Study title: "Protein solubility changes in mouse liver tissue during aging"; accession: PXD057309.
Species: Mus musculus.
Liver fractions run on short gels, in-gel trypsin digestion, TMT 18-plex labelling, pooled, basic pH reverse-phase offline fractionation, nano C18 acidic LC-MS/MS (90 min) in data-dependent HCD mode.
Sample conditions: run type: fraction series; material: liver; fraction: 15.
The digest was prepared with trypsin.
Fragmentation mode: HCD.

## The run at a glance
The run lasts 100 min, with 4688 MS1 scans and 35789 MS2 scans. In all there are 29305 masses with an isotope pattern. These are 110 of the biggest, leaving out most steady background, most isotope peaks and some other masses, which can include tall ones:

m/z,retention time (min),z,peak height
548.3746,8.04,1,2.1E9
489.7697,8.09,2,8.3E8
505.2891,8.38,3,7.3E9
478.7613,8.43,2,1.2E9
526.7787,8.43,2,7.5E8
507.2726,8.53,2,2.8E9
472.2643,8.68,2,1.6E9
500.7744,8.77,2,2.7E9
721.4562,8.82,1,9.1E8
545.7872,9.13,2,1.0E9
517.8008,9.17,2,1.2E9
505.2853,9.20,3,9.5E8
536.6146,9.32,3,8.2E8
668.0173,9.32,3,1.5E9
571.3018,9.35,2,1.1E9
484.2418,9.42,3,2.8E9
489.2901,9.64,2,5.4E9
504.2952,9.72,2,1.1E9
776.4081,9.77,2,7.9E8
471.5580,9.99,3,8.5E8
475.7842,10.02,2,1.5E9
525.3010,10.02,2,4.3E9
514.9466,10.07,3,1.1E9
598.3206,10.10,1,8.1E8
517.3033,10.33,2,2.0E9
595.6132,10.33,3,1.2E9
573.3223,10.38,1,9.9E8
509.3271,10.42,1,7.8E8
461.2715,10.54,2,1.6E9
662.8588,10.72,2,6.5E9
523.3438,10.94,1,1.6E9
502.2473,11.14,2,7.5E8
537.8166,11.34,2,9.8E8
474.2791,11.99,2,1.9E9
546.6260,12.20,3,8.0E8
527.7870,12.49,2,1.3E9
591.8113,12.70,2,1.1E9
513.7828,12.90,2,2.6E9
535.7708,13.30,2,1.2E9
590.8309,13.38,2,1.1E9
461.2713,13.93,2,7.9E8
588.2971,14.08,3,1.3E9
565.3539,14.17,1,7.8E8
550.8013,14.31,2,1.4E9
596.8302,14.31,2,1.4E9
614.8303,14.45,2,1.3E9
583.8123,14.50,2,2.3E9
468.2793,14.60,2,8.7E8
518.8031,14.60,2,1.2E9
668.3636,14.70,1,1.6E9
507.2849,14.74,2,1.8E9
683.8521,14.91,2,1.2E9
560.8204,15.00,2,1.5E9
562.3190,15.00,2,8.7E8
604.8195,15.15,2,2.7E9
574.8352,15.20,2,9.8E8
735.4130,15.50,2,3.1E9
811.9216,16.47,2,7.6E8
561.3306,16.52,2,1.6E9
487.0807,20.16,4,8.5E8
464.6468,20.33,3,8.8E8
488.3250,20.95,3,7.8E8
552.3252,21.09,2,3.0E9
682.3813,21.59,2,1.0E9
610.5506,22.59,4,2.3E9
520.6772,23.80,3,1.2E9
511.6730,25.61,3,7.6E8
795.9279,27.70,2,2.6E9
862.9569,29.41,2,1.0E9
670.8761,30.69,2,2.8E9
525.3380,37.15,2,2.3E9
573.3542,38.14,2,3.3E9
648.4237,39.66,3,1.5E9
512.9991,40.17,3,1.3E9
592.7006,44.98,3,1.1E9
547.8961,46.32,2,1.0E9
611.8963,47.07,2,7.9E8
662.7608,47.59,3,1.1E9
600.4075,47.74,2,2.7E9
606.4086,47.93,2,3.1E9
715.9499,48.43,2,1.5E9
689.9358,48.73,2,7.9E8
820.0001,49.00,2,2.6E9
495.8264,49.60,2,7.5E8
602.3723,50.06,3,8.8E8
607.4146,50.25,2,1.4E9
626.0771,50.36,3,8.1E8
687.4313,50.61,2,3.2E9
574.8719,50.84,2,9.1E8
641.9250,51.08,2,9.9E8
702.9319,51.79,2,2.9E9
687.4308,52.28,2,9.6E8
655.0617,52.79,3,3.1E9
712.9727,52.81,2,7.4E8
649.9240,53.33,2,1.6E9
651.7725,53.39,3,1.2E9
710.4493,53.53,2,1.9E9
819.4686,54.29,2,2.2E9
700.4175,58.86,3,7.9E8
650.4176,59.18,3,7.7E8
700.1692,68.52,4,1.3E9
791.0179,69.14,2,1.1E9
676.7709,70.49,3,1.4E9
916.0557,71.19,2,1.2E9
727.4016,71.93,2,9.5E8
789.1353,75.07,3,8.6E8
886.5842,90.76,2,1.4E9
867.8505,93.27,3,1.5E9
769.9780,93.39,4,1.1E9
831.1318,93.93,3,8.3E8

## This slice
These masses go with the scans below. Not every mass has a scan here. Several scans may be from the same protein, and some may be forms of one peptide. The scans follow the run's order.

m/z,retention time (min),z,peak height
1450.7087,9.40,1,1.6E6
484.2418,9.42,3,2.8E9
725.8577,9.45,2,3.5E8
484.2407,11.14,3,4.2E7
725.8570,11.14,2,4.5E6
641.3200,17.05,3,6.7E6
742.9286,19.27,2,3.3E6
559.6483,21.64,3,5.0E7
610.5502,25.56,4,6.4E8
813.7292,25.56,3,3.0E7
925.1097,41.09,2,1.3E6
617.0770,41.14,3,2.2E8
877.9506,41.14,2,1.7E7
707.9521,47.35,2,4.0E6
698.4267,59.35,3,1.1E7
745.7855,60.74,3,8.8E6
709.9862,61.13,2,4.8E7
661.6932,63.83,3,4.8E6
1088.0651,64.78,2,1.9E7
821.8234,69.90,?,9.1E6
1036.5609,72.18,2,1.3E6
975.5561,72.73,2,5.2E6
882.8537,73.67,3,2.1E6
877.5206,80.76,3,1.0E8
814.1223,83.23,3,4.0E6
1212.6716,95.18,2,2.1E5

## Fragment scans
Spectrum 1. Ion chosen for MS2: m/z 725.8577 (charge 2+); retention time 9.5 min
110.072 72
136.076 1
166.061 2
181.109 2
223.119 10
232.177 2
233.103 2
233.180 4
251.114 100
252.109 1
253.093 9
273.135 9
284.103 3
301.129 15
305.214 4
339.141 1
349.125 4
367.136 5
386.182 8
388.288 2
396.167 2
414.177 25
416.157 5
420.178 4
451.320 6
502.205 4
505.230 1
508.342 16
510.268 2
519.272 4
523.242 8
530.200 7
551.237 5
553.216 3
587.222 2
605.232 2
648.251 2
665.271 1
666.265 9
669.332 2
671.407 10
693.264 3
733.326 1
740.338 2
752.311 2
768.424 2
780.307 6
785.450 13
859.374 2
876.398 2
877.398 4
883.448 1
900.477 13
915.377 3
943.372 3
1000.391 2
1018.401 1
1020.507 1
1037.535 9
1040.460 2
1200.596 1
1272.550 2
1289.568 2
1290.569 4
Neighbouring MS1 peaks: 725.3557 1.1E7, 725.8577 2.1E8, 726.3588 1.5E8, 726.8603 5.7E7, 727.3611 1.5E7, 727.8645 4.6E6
Identified fragments:
451.320  y1
508.342  y2
671.407  y3
785.450  y4
900.477  y5
1037.535  y6
519.272  y6++
1200.596  y7
669.332  y8++
251.114  b2
414.177  b3
551.237  b4
666.265  b5
780.307  b6
943.372  b7
1000.391  b8
768.424  y4-NH3
883.448  y5-NH3
1020.507  y6-NH3
510.268  y6-H2O++
233.103  b2-H2O
396.167  b3-H2O
648.251  b5-H2O
223.119  a2
386.182  a3
523.242  a4
752.311  a6
915.377  a7
253.093  internal HD
273.135  internal HY-CO
301.129  internal HY
367.136  internal HDN
416.157  internal YHD
530.200  internal YHDN
553.216  internal HYHD
110.072  immonium H
136.076  immonium Y
305.214  whole tag
Candidate peptides: {"[Acetyl]-AHYHDNYGK[TMTpro]": "99%"}
Protein: Uricase (Uox, P25688)

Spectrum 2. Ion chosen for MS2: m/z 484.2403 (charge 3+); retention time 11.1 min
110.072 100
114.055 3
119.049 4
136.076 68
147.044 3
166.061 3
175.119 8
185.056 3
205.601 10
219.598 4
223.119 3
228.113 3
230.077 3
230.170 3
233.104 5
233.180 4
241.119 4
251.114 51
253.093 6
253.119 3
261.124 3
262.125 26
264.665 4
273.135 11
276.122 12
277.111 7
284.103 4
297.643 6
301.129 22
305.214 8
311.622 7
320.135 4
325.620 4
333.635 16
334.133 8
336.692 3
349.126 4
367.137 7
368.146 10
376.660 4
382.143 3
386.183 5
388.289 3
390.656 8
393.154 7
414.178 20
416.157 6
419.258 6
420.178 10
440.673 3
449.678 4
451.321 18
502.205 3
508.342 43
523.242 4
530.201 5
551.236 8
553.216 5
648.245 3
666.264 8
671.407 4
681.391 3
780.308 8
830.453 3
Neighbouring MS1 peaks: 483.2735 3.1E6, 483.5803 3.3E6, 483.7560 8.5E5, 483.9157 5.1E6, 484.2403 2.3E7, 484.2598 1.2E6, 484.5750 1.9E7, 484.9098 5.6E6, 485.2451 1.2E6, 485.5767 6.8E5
Same neutral mass as scan 1, at another charge, but 2 min later. The peaks in common include scan 1's b2, b3, b4, b5, b6, y1, y2 and y3.
Identified fragments:
451.321  y1
508.342  y2
671.407  y3
114.055  b1
251.114  b2
414.178  b3
551.236  b4
276.122  b4++
666.264  b5
333.635  b5++
780.308  b6
390.656  b6++
233.104  b2-H2O
382.143  b6-NH3++
223.119  a2
386.183  a3
523.242  a4
230.077  internal DN
253.093  internal HD
273.135  internal HY-CO
301.129  internal HY
367.137  internal HDN
416.157  internal YHD
530.201  internal YHDN
553.216  internal HYHD
110.072  immonium H
136.076  immonium Y
305.214  whole tag
Candidate peptides: {"[Acetyl]-AHYHDNYGK[TMTpro]": "99%"}
Protein: Uricase (Uox, P25688)

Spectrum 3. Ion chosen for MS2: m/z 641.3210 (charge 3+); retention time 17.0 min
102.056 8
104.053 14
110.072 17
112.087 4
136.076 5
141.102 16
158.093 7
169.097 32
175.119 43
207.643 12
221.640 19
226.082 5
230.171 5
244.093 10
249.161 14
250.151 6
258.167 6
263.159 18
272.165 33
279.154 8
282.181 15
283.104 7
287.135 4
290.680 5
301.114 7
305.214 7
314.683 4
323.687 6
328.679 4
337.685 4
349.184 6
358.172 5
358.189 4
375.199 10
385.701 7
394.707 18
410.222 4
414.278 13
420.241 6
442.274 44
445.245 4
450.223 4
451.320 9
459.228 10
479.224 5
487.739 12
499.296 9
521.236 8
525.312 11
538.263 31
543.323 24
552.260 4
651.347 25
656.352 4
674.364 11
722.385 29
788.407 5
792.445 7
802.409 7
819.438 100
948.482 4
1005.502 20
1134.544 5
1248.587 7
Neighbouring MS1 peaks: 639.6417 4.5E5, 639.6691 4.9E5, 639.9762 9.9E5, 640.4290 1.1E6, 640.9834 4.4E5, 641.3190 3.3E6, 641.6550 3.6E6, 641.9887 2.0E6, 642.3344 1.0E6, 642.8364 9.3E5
Identified fragments:
175.119  y1
375.199  y3
538.263  y4
651.347  y5
722.385  y6
819.438  y7
410.222  y7++
948.482  y8
1005.502  y9
1134.544  y10
1248.587  y11
442.274  b1
221.640  b1++
543.323  b2
272.165  b2++
674.364  b3
337.685  b3++
788.407  b4
394.707  b4++
459.228  b5++
487.739  b6++
552.260  b7++
158.093  y1-NH3
287.135  y2-NH3
358.172  y3-NH3
521.236  y4-NH3
802.409  y7-NH3
525.312  b2-H2O
263.159  b2-H2O++
656.352  b3-H2O
328.679  b3-H2O++
385.701  b4-H2O++
450.223  b5-H2O++
479.224  b6-NH3++
414.278  a1
141.102  internal PA-CO
169.097  internal PA
226.082  internal NE-H2O
244.093  internal NE
282.181  internal PAI
283.104  internal NEG-H2O
301.114  internal NEG
445.245  internal PAIY
102.056  immonium E
104.053  immonium M
110.072  immonium H
112.087  immonium R-NH3
136.076  immonium Y
305.214  whole tag
Candidate peptides: {"[TMTpro]-HTMNEGEPAIYAER": "99%"}
Protein: Testin (Tes, Q921W7)

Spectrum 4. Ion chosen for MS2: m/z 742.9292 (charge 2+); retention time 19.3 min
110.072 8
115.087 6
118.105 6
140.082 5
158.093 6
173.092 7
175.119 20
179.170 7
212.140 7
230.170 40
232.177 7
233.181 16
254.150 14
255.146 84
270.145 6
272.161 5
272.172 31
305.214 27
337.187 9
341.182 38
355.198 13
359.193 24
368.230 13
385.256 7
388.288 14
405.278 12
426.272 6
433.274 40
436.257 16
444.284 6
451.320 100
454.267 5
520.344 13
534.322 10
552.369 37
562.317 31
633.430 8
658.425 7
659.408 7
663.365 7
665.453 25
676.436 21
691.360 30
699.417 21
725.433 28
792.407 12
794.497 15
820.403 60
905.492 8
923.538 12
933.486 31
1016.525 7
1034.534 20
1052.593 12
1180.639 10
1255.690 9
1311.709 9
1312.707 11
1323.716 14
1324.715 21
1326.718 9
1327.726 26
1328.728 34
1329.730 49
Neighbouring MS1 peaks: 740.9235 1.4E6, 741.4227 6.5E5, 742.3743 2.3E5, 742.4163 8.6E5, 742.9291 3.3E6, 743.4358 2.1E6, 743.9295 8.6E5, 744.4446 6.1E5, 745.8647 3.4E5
Identified fragments:
451.320  y1
552.369  y2
665.453  y3
794.497  y4
923.538  y5
433.274  b1
562.317  b2
691.360  b3
820.403  b4
933.486  b5
1034.534  b6
1016.525  b6-H2O
405.278  a1
534.322  a2
663.365  a3
792.407  a4
905.492  a5
305.214  whole tag
Candidate peptides: {"[TMTpro]-QEEELTK[TMTpro]": "99%"}
Protein: UBX domain-containing protein 4 (Ubxn4, Q8VCH8)

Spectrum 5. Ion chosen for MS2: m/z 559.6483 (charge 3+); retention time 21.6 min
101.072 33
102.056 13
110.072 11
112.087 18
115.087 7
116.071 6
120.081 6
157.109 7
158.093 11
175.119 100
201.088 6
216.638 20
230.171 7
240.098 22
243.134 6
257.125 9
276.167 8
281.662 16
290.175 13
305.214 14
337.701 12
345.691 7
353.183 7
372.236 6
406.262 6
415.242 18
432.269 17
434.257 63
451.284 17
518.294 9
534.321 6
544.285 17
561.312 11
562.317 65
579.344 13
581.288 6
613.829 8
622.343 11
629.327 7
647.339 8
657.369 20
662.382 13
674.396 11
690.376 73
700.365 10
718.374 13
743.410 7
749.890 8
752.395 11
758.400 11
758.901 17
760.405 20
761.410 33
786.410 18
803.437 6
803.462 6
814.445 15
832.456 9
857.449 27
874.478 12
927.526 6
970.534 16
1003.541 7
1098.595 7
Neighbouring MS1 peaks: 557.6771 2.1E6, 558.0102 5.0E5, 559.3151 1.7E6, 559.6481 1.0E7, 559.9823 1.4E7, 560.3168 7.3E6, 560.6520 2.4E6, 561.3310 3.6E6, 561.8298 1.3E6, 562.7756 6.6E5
Identified fragments:
175.119  y1
432.269  y3
216.638  y3++
561.312  y4
674.396  y5
337.701  y5++
803.437  y6
622.343  y10++
434.257  b1
562.317  b2
690.376  b3
803.462  b4
1003.541  b6
157.109  y1-H2O
158.093  y1-NH3
415.242  y3-NH3
544.285  y4-NH3
657.369  y5-NH3
786.410  y6-NH3
857.449  y7-NH3
970.534  y8-NH3
613.829  y10-NH3++
406.262  a1
534.321  a2
662.382  a3
201.088  internal AE
243.134  internal EI
257.125  internal QQ
101.072  immonium Q
102.056  immonium E
112.087  immonium R-NH3
305.214  whole tag
Candidate peptides: {"[TMTpro]-EQQLAEIETRR": "99%"}
Protein: BOS complex subunit NOMO1 (Nomo1, Q6GQT9)

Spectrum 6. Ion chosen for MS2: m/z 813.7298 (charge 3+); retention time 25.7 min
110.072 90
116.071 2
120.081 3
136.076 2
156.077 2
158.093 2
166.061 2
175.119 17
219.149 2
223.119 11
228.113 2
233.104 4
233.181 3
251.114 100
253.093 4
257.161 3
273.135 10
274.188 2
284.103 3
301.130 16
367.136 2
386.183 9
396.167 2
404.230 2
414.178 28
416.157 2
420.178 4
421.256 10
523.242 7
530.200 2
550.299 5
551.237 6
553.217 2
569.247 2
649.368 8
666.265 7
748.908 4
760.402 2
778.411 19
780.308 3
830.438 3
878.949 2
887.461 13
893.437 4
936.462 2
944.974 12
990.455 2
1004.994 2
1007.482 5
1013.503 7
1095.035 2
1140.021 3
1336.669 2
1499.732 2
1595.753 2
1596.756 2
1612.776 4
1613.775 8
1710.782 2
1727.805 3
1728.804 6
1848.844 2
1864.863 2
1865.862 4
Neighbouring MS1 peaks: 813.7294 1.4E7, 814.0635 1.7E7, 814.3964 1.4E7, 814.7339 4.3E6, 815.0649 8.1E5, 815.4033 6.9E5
Relative to scan 1, the neutral mass is about 988.47 Da heavier. Shared peaks include that scan's b2, b3, b4, b5 and b6. Moved by the same mass, divided by the ion's charge: scan 1's y6++ to 1013.503 (y14++ here).
Identified fragments:
175.119  y1
274.188  y2
421.256  y3
550.299  y4
649.368  y5
778.411  y6
893.437  y7
1007.482  y8
748.908  y10++
830.438  y11++
887.461  y12++
944.974  y13++
1013.503  y14++
1095.035  y15++
251.114  b2
414.178  b3
551.237  b4
666.265  b5
780.308  b6
158.093  y1-NH3
257.161  y2-NH3
404.230  y3-NH3
760.402  y6-H2O
990.455  y8-NH3
878.949  y12-NH3++
936.462  y13-NH3++
1004.994  y14-NH3++
233.104  b2-H2O
396.167  b3-H2O
223.119  a2
386.183  a3
523.242  a4
253.093  internal HD
273.135  internal HY-CO
301.130  internal HY
367.136  internal HDN
416.157  internal YHD
530.200  internal YHDN
553.217  internal HYHD
110.072  immonium H
120.081  immonium F
136.076  immonium Y
Candidate peptides: {"[Acetyl]-AHYHDNYGK[TMTpro]NDEVEFVR": "99%"}
Protein: Uricase (Uox, P25688)

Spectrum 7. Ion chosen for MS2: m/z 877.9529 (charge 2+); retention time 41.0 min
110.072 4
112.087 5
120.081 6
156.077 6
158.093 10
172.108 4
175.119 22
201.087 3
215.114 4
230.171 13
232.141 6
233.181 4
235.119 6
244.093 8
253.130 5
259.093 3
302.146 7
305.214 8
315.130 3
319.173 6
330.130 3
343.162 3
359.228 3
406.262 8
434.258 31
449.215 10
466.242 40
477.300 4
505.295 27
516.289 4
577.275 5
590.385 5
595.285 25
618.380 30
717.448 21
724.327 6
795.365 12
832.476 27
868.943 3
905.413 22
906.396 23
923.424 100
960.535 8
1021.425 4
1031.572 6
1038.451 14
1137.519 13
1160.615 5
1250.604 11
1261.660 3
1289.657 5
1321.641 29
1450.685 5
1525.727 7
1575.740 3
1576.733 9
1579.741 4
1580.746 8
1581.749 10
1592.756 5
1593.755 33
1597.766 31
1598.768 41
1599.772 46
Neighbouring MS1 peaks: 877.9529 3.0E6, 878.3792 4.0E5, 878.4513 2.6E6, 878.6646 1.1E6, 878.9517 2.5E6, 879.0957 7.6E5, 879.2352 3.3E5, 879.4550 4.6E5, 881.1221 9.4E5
Identified fragments:
175.119  y1
232.141  y2
319.173  y3
466.242  y4
595.285  y5
724.327  y6
795.365  y7
923.424  y8
1038.451  y9
1137.519  y10
1250.604  y11
1321.641  y12
434.258  b1
505.295  b2
618.380  b3
717.448  b4
832.476  b5
960.535  b6
1031.572  b7
1160.615  b8
1289.657  b9
158.093  y1-NH3
215.114  y2-NH3
302.146  y3-NH3
449.215  y4-NH3
577.275  y5-H2O
905.413  y8-H2O
906.396  y8-NH3
1021.425  y9-NH3
406.262  a1
477.300  a2
590.385  a3
1261.660  a9
868.943  parent-H2O++
201.087  internal AE
244.093  internal DQ
259.093  internal EE
315.130  internal DQA
330.130  internal AEE
343.162  internal VDQ
112.087  immonium R-NH3
120.081  immonium F
305.214  whole tag
Candidate peptides: {"[TMTpro]-EALVDQAEEFSGR": "99%"}
Protein: Cytochrome P450 2A5 (Cyp2a5, P20852) (or a close relative)

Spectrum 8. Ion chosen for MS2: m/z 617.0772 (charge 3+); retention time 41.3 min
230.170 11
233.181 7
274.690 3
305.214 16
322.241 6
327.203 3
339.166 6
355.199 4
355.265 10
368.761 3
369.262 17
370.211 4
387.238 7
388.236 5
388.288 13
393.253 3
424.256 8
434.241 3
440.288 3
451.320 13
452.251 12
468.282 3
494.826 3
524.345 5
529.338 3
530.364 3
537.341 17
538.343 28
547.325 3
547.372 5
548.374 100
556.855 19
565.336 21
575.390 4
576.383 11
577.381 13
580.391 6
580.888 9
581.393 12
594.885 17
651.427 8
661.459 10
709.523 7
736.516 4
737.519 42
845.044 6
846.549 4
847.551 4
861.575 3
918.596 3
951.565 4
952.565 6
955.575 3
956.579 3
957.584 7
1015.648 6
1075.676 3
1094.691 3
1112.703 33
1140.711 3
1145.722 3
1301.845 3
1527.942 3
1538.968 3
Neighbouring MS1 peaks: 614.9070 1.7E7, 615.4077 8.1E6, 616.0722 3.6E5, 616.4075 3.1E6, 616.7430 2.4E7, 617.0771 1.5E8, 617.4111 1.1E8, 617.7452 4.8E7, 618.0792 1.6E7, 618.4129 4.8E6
Identified fragments:
451.320  y1
548.374  y2
274.690  y2++
661.459  y3
861.575  y5
918.596  y6
1015.648  y7
1112.703  y8
556.855  y8++
737.519  b1
369.262  b1++
494.826  b4++
1075.676  b5
538.343  b5++
594.885  b6++
1301.845  b7
651.427  b7++
530.364  y2-H2O
1094.691  y8-H2O
529.338  b5-H2O++
709.523  a1
339.166  internal PPGS
355.199  internal PGSL
452.251  internal PPGSL
468.282  internal PGSLL
565.336  internal PPGSLL
305.214  whole tag
Candidate peptides: {"[TMTpro]-K[TMTpro]PPGSLLPK[TMTpro]": "99%"}
Protein: Acyl-CoA dehydrogenase family member 11 (Acad11, Q80XL6)

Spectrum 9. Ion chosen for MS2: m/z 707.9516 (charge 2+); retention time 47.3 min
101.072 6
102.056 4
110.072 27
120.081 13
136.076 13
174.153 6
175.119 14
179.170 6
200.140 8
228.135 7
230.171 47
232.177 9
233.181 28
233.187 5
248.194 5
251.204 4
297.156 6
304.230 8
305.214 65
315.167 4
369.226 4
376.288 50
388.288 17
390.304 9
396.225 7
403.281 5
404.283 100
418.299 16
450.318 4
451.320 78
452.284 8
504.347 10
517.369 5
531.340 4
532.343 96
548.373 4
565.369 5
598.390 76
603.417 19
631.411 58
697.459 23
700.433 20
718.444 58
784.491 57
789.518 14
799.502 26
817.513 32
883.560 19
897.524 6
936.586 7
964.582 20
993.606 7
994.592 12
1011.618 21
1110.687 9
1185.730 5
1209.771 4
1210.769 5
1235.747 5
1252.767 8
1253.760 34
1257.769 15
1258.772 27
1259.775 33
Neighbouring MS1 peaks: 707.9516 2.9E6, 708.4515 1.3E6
Identified fragments:
451.320  y1
598.390  y2
697.459  y3
784.491  y4
883.560  y5
1011.618  y6
404.283  b1
532.343  b2
631.411  b3
718.444  b4
817.513  b5
964.582  b6
993.606  y6-H2O
994.592  y6-NH3
700.433  b4-H2O
799.502  b5-H2O
376.288  a1
504.347  a2
603.417  a3
789.518  a5
936.586  a6
200.140  internal QV-CO
228.135  internal QV
297.156  internal QVS-H2O
315.167  internal QVS
101.072  immonium Q
120.081  immonium F
305.214  whole tag
Candidate peptides: {"[TMTpro]-VQVSVFK[TMTpro]": "99%"}
Protein: Argininosuccinate synthase (Ass1, P16460)

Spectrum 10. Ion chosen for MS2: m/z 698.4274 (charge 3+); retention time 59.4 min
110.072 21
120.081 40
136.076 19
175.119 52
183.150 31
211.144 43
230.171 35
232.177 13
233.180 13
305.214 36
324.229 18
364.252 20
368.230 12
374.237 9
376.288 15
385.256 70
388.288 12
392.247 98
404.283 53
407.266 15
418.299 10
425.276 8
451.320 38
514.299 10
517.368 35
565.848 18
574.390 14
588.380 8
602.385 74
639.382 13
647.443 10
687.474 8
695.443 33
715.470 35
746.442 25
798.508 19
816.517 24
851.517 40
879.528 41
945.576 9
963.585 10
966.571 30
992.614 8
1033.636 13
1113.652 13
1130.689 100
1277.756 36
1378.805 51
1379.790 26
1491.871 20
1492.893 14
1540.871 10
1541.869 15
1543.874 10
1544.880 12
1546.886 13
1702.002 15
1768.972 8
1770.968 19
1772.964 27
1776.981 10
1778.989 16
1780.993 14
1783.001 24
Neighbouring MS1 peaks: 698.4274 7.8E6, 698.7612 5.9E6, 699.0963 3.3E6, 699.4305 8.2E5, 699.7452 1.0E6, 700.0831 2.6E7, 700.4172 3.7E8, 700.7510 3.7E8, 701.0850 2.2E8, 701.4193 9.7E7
Identified fragments:
175.119  y1
385.256  y3
514.299  y4
1033.636  y6
1130.689  y7
565.848  y7++
1277.756  y8
639.382  y8++
1378.805  y9
746.442  y10++
851.517  y12++
392.247  b1
602.385  b3
715.470  b4
816.517  b5
963.585  b6
368.230  y3-NH3
1113.652  y7-NH3
798.508  b5-H2O
945.576  b6-H2O
364.252  a1
574.390  a3
687.474  a4
183.150  internal PL-CO
211.144  internal PL
324.229  internal PLL
425.276  internal PLLT
120.081  immonium F
305.214  whole tag
Candidate peptides: {"[TMTpro]-SPLLTFPSK[TMTpro]EPLR": "99%"}
Protein: Phosphatidylinositol 4-kinase alpha (Pi4ka, E9Q3L2)

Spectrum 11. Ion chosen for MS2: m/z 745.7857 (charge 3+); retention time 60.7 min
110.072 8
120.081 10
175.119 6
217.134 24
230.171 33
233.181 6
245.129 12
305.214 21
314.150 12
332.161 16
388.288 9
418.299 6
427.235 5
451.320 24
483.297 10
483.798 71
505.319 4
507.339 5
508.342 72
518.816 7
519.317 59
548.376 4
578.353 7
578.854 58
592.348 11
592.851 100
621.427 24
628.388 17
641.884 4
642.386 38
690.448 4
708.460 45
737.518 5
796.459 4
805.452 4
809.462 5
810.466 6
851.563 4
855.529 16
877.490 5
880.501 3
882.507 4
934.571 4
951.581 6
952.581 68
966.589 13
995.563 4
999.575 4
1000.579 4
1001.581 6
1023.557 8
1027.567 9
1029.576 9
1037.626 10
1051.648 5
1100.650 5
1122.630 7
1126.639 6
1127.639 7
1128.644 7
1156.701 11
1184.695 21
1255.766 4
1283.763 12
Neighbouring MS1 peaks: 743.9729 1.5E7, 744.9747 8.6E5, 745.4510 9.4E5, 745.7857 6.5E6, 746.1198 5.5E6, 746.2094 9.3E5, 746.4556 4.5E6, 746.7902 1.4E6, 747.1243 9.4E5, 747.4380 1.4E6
Identified fragments:
451.320  y1
508.342  y2
621.427  y3
708.460  y4
855.529  y5
952.581  y6
1051.648  y7
737.518  b1
851.563  b2
966.589  b3
483.798  b3++
1037.626  b4
519.317  b4++
1184.695  b5
592.851  b5++
1283.763  b6
642.386  b6++
690.448  y4-H2O
934.571  y6-H2O
1156.701  a5
1255.766  a6
217.134  internal PF-CO
245.129  internal PF
314.150  internal PFS-H2O
332.161  internal PFS
120.081  immonium F
305.214  whole tag
Candidate peptides: {"[TMTpro]-K[TMTpro]NDAFVPFSIGK[TMTpro]": "99%"}
Protein: Cytochrome P450 2A5 (Cyp2a5, P20852)

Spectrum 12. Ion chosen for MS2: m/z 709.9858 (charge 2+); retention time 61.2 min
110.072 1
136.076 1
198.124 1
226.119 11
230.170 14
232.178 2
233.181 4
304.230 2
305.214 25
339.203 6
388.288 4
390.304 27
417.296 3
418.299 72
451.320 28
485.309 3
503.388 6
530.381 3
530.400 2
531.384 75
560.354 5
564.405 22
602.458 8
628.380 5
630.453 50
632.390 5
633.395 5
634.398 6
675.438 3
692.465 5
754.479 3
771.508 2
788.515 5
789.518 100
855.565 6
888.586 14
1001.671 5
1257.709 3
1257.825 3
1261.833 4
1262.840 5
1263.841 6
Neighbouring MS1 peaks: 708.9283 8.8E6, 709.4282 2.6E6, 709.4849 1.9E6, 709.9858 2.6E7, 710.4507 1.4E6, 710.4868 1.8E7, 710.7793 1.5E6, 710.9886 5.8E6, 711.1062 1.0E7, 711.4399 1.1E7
Identified fragments:
451.320  y1
564.405  y2
692.465  y3
789.518  y4
888.586  y5
1001.671  y6
418.299  b1
531.384  b2
630.453  b3
855.565  b5
675.438  y3-NH3
771.508  y4-H2O
390.304  a1
503.388  a2
602.458  a3
198.124  internal PQ-CO
226.119  internal PQ
339.203  internal PQL
305.214  whole tag
Candidate peptides: {"[TMTpro]-IIVPQLK[TMTpro]": "99%"}
Protein: Aminomethyltransferase, mitochondrial (Amt, Q8CFA2)

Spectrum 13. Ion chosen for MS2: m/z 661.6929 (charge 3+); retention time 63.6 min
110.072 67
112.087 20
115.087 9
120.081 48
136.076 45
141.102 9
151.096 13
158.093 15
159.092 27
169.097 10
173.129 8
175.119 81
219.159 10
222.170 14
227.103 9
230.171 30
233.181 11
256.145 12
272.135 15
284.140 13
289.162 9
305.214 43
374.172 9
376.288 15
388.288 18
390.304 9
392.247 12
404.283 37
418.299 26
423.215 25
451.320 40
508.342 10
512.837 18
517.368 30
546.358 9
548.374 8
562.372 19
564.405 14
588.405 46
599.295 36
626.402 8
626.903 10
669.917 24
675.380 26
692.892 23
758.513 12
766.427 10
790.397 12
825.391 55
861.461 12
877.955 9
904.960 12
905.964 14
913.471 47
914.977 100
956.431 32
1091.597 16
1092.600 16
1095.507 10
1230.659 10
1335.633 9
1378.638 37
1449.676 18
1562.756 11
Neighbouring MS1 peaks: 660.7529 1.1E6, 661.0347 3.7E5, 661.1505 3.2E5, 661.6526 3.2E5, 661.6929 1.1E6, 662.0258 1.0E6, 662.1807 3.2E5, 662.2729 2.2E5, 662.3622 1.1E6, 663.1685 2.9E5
Identified fragments:
175.119  y1
289.162  y2
599.295  y4
825.391  y6
956.431  y7
790.397  y12++
404.283  b1
517.368  b2
588.405  b3
692.892  b9++
766.427  b10++
158.093  y1-NH3
272.135  y2-NH3
1095.507  y8-NH3
1378.638  y10-NH3
1449.676  y11-NH3
1562.756  y12-NH3
376.288  a1
141.102  internal AP-CO
169.097  internal AP
227.103  internal PE
256.145  internal PW-CO
284.140  internal PW
374.172  internal PEF
112.087  immonium R-NH3
120.081  immonium F
136.076  immonium Y
159.092  immonium W
305.214  whole tag
Candidate peptides: {"[TMTpro]-VIAPWRMPEFYNR": "99%"}
Protein: Argininosuccinate synthase (Ass1, P16460)

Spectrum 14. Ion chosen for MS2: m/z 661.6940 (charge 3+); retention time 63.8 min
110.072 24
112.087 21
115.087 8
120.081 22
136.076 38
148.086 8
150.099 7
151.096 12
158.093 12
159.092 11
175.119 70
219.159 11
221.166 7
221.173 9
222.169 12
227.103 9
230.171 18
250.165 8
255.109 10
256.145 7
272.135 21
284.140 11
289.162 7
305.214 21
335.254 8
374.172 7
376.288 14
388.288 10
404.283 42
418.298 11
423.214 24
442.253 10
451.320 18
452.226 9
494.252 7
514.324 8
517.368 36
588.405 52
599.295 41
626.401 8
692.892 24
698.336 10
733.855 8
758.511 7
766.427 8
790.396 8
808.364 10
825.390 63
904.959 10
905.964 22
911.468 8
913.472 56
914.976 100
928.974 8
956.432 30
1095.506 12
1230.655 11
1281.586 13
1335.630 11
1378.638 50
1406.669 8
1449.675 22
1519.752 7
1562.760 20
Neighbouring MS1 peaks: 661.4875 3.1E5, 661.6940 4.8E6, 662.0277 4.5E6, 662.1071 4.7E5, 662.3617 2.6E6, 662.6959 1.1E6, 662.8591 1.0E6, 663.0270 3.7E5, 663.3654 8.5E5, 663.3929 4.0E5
Same precursor as scan 13 and at about the same time. The peaks in common include scan 13's b9++, b10++, y1, y2, y4, y6, y7 and y12++.
Identified fragments:
175.119  y1
289.162  y2
452.226  y3
599.295  y4
825.390  y6
956.432  y7
698.336  y10++
733.855  y11++
790.396  y12++
404.283  b1
517.368  b2
588.405  b3
514.324  b6++
692.892  b9++
766.427  b10++
158.093  y1-NH3
272.135  y2-NH3
808.364  y6-NH3
1095.506  y8-NH3
1281.586  y9-NH3
1378.638  y10-NH3
1449.675  y11-NH3
1562.760  y12-NH3
376.288  a1
227.103  internal PE
256.145  internal PW-CO
284.140  internal PW
374.172  internal PEF
112.087  immonium R-NH3
120.081  immonium F
136.076  immonium Y
159.092  immonium W
305.214  whole tag
Candidate peptides: {"[TMTpro]-VIAPWRMPEFYNR": "99%"}
Protein: Argininosuccinate synthase (Ass1, P16460)

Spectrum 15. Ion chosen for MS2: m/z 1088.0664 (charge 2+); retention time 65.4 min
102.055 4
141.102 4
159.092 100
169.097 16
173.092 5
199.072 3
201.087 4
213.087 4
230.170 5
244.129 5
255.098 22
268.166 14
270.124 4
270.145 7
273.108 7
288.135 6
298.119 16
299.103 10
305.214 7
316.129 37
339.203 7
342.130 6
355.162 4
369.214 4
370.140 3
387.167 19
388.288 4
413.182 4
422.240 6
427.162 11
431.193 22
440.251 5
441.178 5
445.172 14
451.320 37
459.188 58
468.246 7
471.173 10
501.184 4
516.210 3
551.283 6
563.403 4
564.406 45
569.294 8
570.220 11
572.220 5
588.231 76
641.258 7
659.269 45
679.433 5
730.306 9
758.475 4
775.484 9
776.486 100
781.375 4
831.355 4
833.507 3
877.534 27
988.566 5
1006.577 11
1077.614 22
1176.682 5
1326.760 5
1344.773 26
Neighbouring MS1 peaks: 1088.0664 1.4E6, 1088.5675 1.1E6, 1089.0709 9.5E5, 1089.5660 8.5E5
Identified fragments:
451.320  y1
564.406  y2
679.433  y3
776.486  y4
877.534  y5
1006.577  y6
1077.614  y7
1176.682  y8
1344.773  y10
273.108  b2
459.188  b3
588.231  b4
659.269  b5
730.306  b6
831.355  b7
758.475  y4-H2O
988.566  y6-H2O
1326.760  y10-H2O
255.098  b2-H2O
441.178  b3-H2O
570.220  b4-H2O
641.258  b5-H2O
431.193  a3
141.102  internal PA-CO
169.097  internal PA
173.092  internal AT
201.087  internal EA
213.087  internal PD
244.129  internal AAT
268.166  internal PAV
270.145  internal ATP
288.135  internal EW-CO
298.119  internal EW-H2O
316.129  internal EW
339.203  internal PAVA
369.214  internal TPAV
387.167  internal WEA
427.162  internal EWE-H2O
445.172  internal EWE
468.246  internal PAVAE
516.210  internal EWEA
569.294  internal PAVAET
102.055  immonium E
159.092  immonium W
305.214  whole tag
Candidate peptides: {"[Acetyl]-TEWEAATPAVAETPDIK[TMTpro]": "99%"}
Protein: Small ribosomal subunit protein uS7 (Rps5, P97461)

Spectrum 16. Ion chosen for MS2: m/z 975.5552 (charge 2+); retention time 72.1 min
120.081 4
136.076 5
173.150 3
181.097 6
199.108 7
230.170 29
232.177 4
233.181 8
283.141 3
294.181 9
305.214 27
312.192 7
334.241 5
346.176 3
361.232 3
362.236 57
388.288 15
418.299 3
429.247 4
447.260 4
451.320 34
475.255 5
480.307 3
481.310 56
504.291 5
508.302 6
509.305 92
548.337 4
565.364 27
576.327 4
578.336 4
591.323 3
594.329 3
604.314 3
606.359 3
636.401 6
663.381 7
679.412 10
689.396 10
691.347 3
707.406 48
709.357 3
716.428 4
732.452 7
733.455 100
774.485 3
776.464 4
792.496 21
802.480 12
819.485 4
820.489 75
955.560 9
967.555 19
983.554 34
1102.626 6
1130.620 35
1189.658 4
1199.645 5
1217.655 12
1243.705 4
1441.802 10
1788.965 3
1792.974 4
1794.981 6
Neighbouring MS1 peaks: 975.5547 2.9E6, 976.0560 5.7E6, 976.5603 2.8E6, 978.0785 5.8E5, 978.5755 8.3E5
Identified fragments:
451.320  y1
565.364  y2
636.401  y3
733.455  y4
967.555  y6
1243.705  y8
1441.802  y10
362.236  b1
509.305  b2
606.359  b3
707.406  b4
820.489  b5
983.554  b6
1130.620  b7
1217.655  b8
548.337  y2-NH3
716.428  y4-NH3
689.396  b4-H2O
802.480  b5-H2O
1199.645  b8-H2O
334.241  a1
481.310  a2
679.412  a4
792.496  a5
955.560  a6
1102.626  a7
1189.658  a8
181.097  internal PT-H2O
199.108  internal PT
283.141  internal PAN
294.181  internal PTI-H2O
312.192  internal PTI
346.176  internal FPT
475.255  internal PTIY
709.357  internal PTIYFS
120.081  immonium F
136.076  immonium Y
305.214  whole tag
Candidate peptides: {"[TMTpro]-GFPTIYFSPANK[TMTpro]": "99%"}
Protein: Protein disulfide-isomerase A3 (Pdia3, P27773)

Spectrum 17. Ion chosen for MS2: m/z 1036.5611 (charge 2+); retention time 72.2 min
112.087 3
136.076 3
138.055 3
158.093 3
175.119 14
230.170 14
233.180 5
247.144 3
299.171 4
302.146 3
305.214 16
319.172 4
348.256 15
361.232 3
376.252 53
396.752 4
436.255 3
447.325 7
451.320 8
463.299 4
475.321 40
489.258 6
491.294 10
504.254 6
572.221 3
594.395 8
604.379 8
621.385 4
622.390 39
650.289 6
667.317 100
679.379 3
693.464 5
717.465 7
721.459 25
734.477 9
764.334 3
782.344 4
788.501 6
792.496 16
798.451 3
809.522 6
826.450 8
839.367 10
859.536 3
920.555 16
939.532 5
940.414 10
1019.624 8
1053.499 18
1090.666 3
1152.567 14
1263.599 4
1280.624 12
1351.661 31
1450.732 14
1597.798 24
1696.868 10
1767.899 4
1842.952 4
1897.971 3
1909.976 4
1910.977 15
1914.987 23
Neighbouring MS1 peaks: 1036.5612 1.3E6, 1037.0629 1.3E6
Identified fragments:
175.119  y1
319.172  y3
504.254  y5
667.317  y6
782.344  y7
839.367  y8
940.414  y9
1053.499  y10
1152.567  y11
1280.624  y12
1351.661  y13
1450.732  y14
1597.798  y15
1696.868  y16
376.252  b1
475.321  b2
622.390  b3
721.459  b4
792.496  b5
920.555  b6
1019.624  b7
158.093  y1-NH3
302.146  y3-NH3
650.289  y6-NH3
764.334  y7-H2O
1263.599  y12-NH3
604.379  b3-H2O
348.256  a1
447.325  a2
594.395  a3
693.464  a4
247.144  internal VF
299.171  internal VAQ
112.087  immonium R-NH3
136.076  immonium Y
305.214  whole tag
Candidate peptides: {"[TMTpro]-AVFVAQVLTGDYGQGSR": "99%"}
Protein: Protein mono-ADP-ribosyltransferase PARP10 (Parp10, Q8CIE4)

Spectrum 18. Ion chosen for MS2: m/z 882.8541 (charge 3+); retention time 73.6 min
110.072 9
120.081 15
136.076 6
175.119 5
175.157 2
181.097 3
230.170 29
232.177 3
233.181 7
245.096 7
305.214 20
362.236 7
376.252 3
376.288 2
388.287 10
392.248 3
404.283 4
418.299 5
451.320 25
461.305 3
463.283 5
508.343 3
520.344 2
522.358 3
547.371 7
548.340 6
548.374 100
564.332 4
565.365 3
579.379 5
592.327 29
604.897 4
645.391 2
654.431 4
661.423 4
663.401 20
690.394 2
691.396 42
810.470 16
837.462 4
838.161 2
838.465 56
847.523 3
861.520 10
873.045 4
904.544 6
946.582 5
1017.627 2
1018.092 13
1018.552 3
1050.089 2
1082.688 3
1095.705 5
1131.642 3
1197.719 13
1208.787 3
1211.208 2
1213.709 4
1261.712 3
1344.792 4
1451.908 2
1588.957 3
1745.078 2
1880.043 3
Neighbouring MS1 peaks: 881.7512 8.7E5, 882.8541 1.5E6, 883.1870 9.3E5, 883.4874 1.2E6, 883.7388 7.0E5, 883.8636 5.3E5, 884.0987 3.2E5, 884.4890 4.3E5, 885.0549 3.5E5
Identified fragments:
451.320  y1
548.374  y2
663.401  y3
1095.705  y4
1208.787  y5
604.897  y5++
654.431  y6++
1451.908  y8
362.236  b1
463.283  b2
592.327  b3
691.396  b4
838.465  b5
1050.089  b14++
645.391  y3-H2O
1745.078  y11-CH4SO
1018.552  b7-CH4SO
1131.642  b8-CH4SO
564.332  a3
810.470  a5
861.520  parent-CH4SO+++
245.096  internal PM[Oxidation]
520.344  internal K[TMTpro]D-CO
548.340  internal K[TMTpro]D
661.423  internal LK[TMTpro]D
120.081  immonium F
305.214  whole tag
Candidate peptides: {"[TMTpro]-GTEVFPM[Oxidation]LGSVLK[TMTpro]DPK[TMTpro]": "99%"}
Protein: Cytochrome P450 2A5 (Cyp2a5, P20852) (or a close relative)

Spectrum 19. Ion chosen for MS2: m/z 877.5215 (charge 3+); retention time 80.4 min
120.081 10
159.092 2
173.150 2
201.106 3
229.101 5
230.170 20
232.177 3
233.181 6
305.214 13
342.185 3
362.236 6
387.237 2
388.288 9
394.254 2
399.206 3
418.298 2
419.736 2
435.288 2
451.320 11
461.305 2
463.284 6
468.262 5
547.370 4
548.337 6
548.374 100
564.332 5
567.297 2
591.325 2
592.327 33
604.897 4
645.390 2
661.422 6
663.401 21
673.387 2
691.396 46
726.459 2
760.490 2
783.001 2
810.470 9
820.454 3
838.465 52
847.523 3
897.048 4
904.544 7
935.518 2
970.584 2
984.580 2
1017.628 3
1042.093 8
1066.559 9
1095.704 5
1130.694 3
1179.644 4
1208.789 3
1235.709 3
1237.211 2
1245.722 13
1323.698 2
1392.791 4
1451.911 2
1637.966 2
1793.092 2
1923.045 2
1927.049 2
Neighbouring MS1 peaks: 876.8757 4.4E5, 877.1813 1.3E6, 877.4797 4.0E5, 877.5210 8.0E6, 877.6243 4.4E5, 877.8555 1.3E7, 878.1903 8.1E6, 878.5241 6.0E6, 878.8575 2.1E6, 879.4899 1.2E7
Relative to scan 18, the neutral mass is about 16.00 Da lighter. Shared peaks include that scan's b5, y1, y2, y3, y4, y5, y5++ and y8. Shifted by that mass, divided by the ion's charge: that scan's b14++ to 1042.093.
Identified fragments:
451.320  y1
548.374  y2
663.401  y3
1095.704  y4
1208.789  y5
604.897  y5++
1451.911  y8
726.459  y8++
783.001  y9++
1793.092  y11
897.048  y11++
970.584  y12++
362.236  b1
463.284  b2
592.327  b3
691.396  b4
838.465  b5
935.518  b6
1066.559  b7
1179.644  b8
1323.698  b10
984.580  b13++
1042.093  b14++
645.390  y3-H2O
673.387  b4-H2O
820.454  b5-H2O
435.288  a2
564.332  a3
810.470  a5
201.106  internal PM-CO
229.101  internal PM
342.185  internal PML
399.206  internal PMLG
548.337  internal K[TMTpro]D
661.422  internal LK[TMTpro]D
760.490  internal VLK[TMTpro]D
120.081  immonium F
305.214  whole tag
Candidate peptides: {"[TMTpro]-GTEVFPMLGSVLK[TMTpro]DPK[TMTpro]": "99%"}
Protein: Cytochrome P450 2A5 (Cyp2a5, P20852) (or a close relative)

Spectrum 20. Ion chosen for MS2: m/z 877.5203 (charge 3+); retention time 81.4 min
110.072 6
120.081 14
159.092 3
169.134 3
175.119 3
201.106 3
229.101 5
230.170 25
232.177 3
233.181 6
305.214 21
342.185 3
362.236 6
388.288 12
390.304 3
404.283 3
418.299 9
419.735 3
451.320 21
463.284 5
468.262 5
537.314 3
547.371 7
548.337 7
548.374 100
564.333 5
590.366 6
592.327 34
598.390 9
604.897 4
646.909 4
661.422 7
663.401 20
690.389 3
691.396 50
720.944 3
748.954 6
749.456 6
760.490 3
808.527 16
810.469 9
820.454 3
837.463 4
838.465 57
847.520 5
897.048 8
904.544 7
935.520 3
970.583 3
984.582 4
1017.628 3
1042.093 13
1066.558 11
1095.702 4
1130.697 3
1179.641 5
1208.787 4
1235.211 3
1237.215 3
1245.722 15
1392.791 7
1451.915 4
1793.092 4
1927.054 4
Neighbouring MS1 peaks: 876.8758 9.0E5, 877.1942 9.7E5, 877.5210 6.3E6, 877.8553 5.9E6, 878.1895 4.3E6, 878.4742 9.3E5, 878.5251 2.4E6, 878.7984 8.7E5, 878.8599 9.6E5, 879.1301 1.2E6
Same precursor as scan 19. Recurring here: that scan's y3, y4, y5, y5++, y8, y11, y11++ and y12++.
Identified fragments:
451.320  y1
548.374  y2
663.401  y3
1095.702  y4
1208.787  y5
604.897  y5++
1451.915  y8
1793.092  y11
897.048  y11++
970.583  y12++
362.236  b1
463.284  b2
592.327  b3
691.396  b4
838.465  b5
935.520  b6
1066.558  b7
1179.641  b8
984.582  b13++
1042.093  b14++
820.454  b5-H2O
564.333  a3
810.469  a5
201.106  internal PM-CO
229.101  internal PM
342.185  internal PML
548.337  internal K[TMTpro]D
661.422  internal LK[TMTpro]D
760.490  internal VLK[TMTpro]D
120.081  immonium F
305.214  whole tag
Candidate peptides: {"[TMTpro]-GTEVFPMLGSVLK[TMTpro]DPK[TMTpro]": "99%"}
Protein: Cytochrome P450 2A5 (Cyp2a5, P20852) (or a close relative)

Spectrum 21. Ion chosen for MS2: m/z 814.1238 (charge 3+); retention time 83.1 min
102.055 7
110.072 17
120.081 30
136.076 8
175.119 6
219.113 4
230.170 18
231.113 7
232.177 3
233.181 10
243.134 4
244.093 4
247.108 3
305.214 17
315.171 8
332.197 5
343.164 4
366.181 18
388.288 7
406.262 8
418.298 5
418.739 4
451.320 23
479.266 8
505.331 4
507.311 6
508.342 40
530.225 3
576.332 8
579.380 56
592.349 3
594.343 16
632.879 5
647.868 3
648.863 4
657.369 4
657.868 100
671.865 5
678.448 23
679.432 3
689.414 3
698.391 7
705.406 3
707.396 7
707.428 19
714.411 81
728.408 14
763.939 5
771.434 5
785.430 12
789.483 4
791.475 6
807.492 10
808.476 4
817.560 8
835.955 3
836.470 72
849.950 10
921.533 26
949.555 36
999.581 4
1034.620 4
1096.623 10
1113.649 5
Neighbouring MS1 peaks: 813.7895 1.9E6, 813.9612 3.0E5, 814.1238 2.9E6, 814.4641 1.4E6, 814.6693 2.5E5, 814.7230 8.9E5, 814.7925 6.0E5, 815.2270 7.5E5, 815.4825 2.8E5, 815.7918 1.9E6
Identified fragments:
451.320  y1
508.342  y2
579.380  y3
678.448  y4
807.492  y5
921.533  y6
1034.620  y7
406.262  b1
507.311  b2
594.343  b3
707.428  b4
836.470  b5
949.555  b6
1096.623  b7
789.483  y5-H2O
576.332  b3-H2O
689.414  b4-H2O
679.432  a4
808.476  a5
243.134  internal LE
244.093  internal NE
343.164  internal NEV
102.055  immonium E
120.081  immonium F
136.076  immonium Y
305.214  whole tag
Candidate peptides: {"[TMTpro]-TTSLELFM[Oxidation]YLNEVAGK[TMTpro]": "90%"}
Protein: Argininosuccinate synthase (Ass1, P16460)

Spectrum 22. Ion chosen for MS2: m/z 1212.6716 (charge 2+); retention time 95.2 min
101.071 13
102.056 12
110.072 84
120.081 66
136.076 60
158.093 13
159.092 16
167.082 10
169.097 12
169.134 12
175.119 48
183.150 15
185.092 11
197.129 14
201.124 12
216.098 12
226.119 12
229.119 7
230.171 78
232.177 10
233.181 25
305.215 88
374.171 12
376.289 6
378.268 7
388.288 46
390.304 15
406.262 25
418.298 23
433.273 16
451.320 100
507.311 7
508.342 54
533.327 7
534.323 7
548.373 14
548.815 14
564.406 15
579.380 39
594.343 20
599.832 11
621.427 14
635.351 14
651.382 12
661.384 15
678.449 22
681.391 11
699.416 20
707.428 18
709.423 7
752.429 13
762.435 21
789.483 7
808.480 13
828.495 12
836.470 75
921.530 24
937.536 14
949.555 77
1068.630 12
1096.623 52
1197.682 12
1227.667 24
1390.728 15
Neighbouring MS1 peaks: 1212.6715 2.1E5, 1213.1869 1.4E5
Against scan 21, the neutral mass is about 16.02 Da lighter. The peaks in common include that scan's b5, b6, b7, y1, y2, y3, y4 and y6.
Identified fragments:
451.320  y1
508.342  y2
579.380  y3
678.449  y4
921.530  y6
1197.682  y8
406.262  b1
507.311  b2
594.343  b3
707.428  b4
836.470  b5
949.555  b6
1096.623  b7
1227.667  b8
1390.728  b9
789.483  y5-H2O
378.268  a1
808.480  a5
1068.630  a7
201.124  internal SL
229.119  internal EV
102.056  immonium E
120.081  immonium F
136.076  immonium Y
305.215  whole tag
Candidate peptides: {"[TMTpro]-TTSLELFMYLNEVAGK[TMTpro]": "99%"}
Protein: Argininosuccinate synthase (Ass1, P16460)

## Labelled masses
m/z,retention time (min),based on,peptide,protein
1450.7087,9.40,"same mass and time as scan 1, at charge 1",[Acetyl]-AHYHDNYGK[TMTpro],Uox
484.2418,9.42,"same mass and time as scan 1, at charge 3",[Acetyl]-AHYHDNYGK[TMTpro],Uox
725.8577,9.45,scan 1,[Acetyl]-AHYHDNYGK[TMTpro],Uox
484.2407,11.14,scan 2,[Acetyl]-AHYHDNYGK[TMTpro],Uox
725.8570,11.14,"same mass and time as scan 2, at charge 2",[Acetyl]-AHYHDNYGK[TMTpro],Uox
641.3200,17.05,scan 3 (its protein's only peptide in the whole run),[TMTpro]-HTMNEGEPAIYAER,Tes (rests on one peptide)
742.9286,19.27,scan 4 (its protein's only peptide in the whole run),[TMTpro]-QEEELTK[TMTpro],Ubxn4 (rests on one peptide)
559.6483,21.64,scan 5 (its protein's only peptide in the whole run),[TMTpro]-EQQLAEIETRR,Nomo1 (rests on one peptide)
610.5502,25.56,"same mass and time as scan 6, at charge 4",[Acetyl]-AHYHDNYGK[TMTpro]NDEVEFVR,Uox
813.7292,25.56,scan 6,[Acetyl]-AHYHDNYGK[TMTpro]NDEVEFVR,Uox
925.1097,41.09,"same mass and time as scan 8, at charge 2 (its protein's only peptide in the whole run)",[TMTpro]-K[TMTpro]PPGSLLPK[TMTpro],Acad11 (rests on one peptide)
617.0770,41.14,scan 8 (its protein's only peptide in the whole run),[TMTpro]-K[TMTpro]PPGSLLPK[TMTpro],Acad11 (rests on one peptide)
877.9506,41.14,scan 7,[TMTpro]-EALVDQAEEFSGR,Cyp2a5 (or a close relative)
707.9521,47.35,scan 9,[TMTpro]-VQVSVFK[TMTpro],Ass1
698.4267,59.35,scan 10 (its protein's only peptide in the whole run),[TMTpro]-SPLLTFPSK[TMTpro]EPLR,Pi4ka (rests on one peptide)
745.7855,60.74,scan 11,[TMTpro]-K[TMTpro]NDAFVPFSIGK[TMTpro],Cyp2a5
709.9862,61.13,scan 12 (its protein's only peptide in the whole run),[TMTpro]-IIVPQLK[TMTpro],Amt (rests on one peptide)
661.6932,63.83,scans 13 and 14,[TMTpro]-VIAPWRMPEFYNR,Ass1
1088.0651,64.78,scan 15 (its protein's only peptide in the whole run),[Acetyl]-TEWEAATPAVAETPDIK[TMTpro],Rps5 (rests on one peptide)
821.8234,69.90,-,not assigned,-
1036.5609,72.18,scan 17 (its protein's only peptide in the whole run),[TMTpro]-AVFVAQVLTGDYGQGSR,Parp10 (rests on one peptide)
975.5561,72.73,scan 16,[TMTpro]-GFPTIYFSPANK[TMTpro],Pdia3
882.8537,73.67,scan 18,[TMTpro]-GTEVFPM[Oxidation]LGSVLK[TMTpro]DPK[TMTpro],Cyp2a5 (or a close relative)
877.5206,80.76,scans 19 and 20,[TMTpro]-GTEVFPMLGSVLK[TMTpro]DPK[TMTpro],Cyp2a5 (or a close relative)
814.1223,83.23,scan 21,[TMTpro]-TTSLELFM[Oxidation]YLNEVAGK[TMTpro],Ass1
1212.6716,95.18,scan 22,[TMTpro]-TTSLELFMYLNEVAGK[TMTpro],Ass1

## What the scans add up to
- Scans 1, 2 and 6: 2 peptides of Uricase (Uox, P25688). These scans cover residues 2-18 of its 303 residues.
- Scans 7, 11, 18, 19 and 20: 3 peptides of Cytochrome P450 2A5 (Cyp2a5, P20852). These scans cover residues 89-101, 388-403 and 425-436 of its 494 residues. 2 of the peptides could also come from a close relative.
- Scans 9, 13, 14, 21 and 22: 3 peptides of Argininosuccinate synthase (Ass1, P16460). These scans cover residues 141-153, 245-260 and 349-355 of its 412 residues.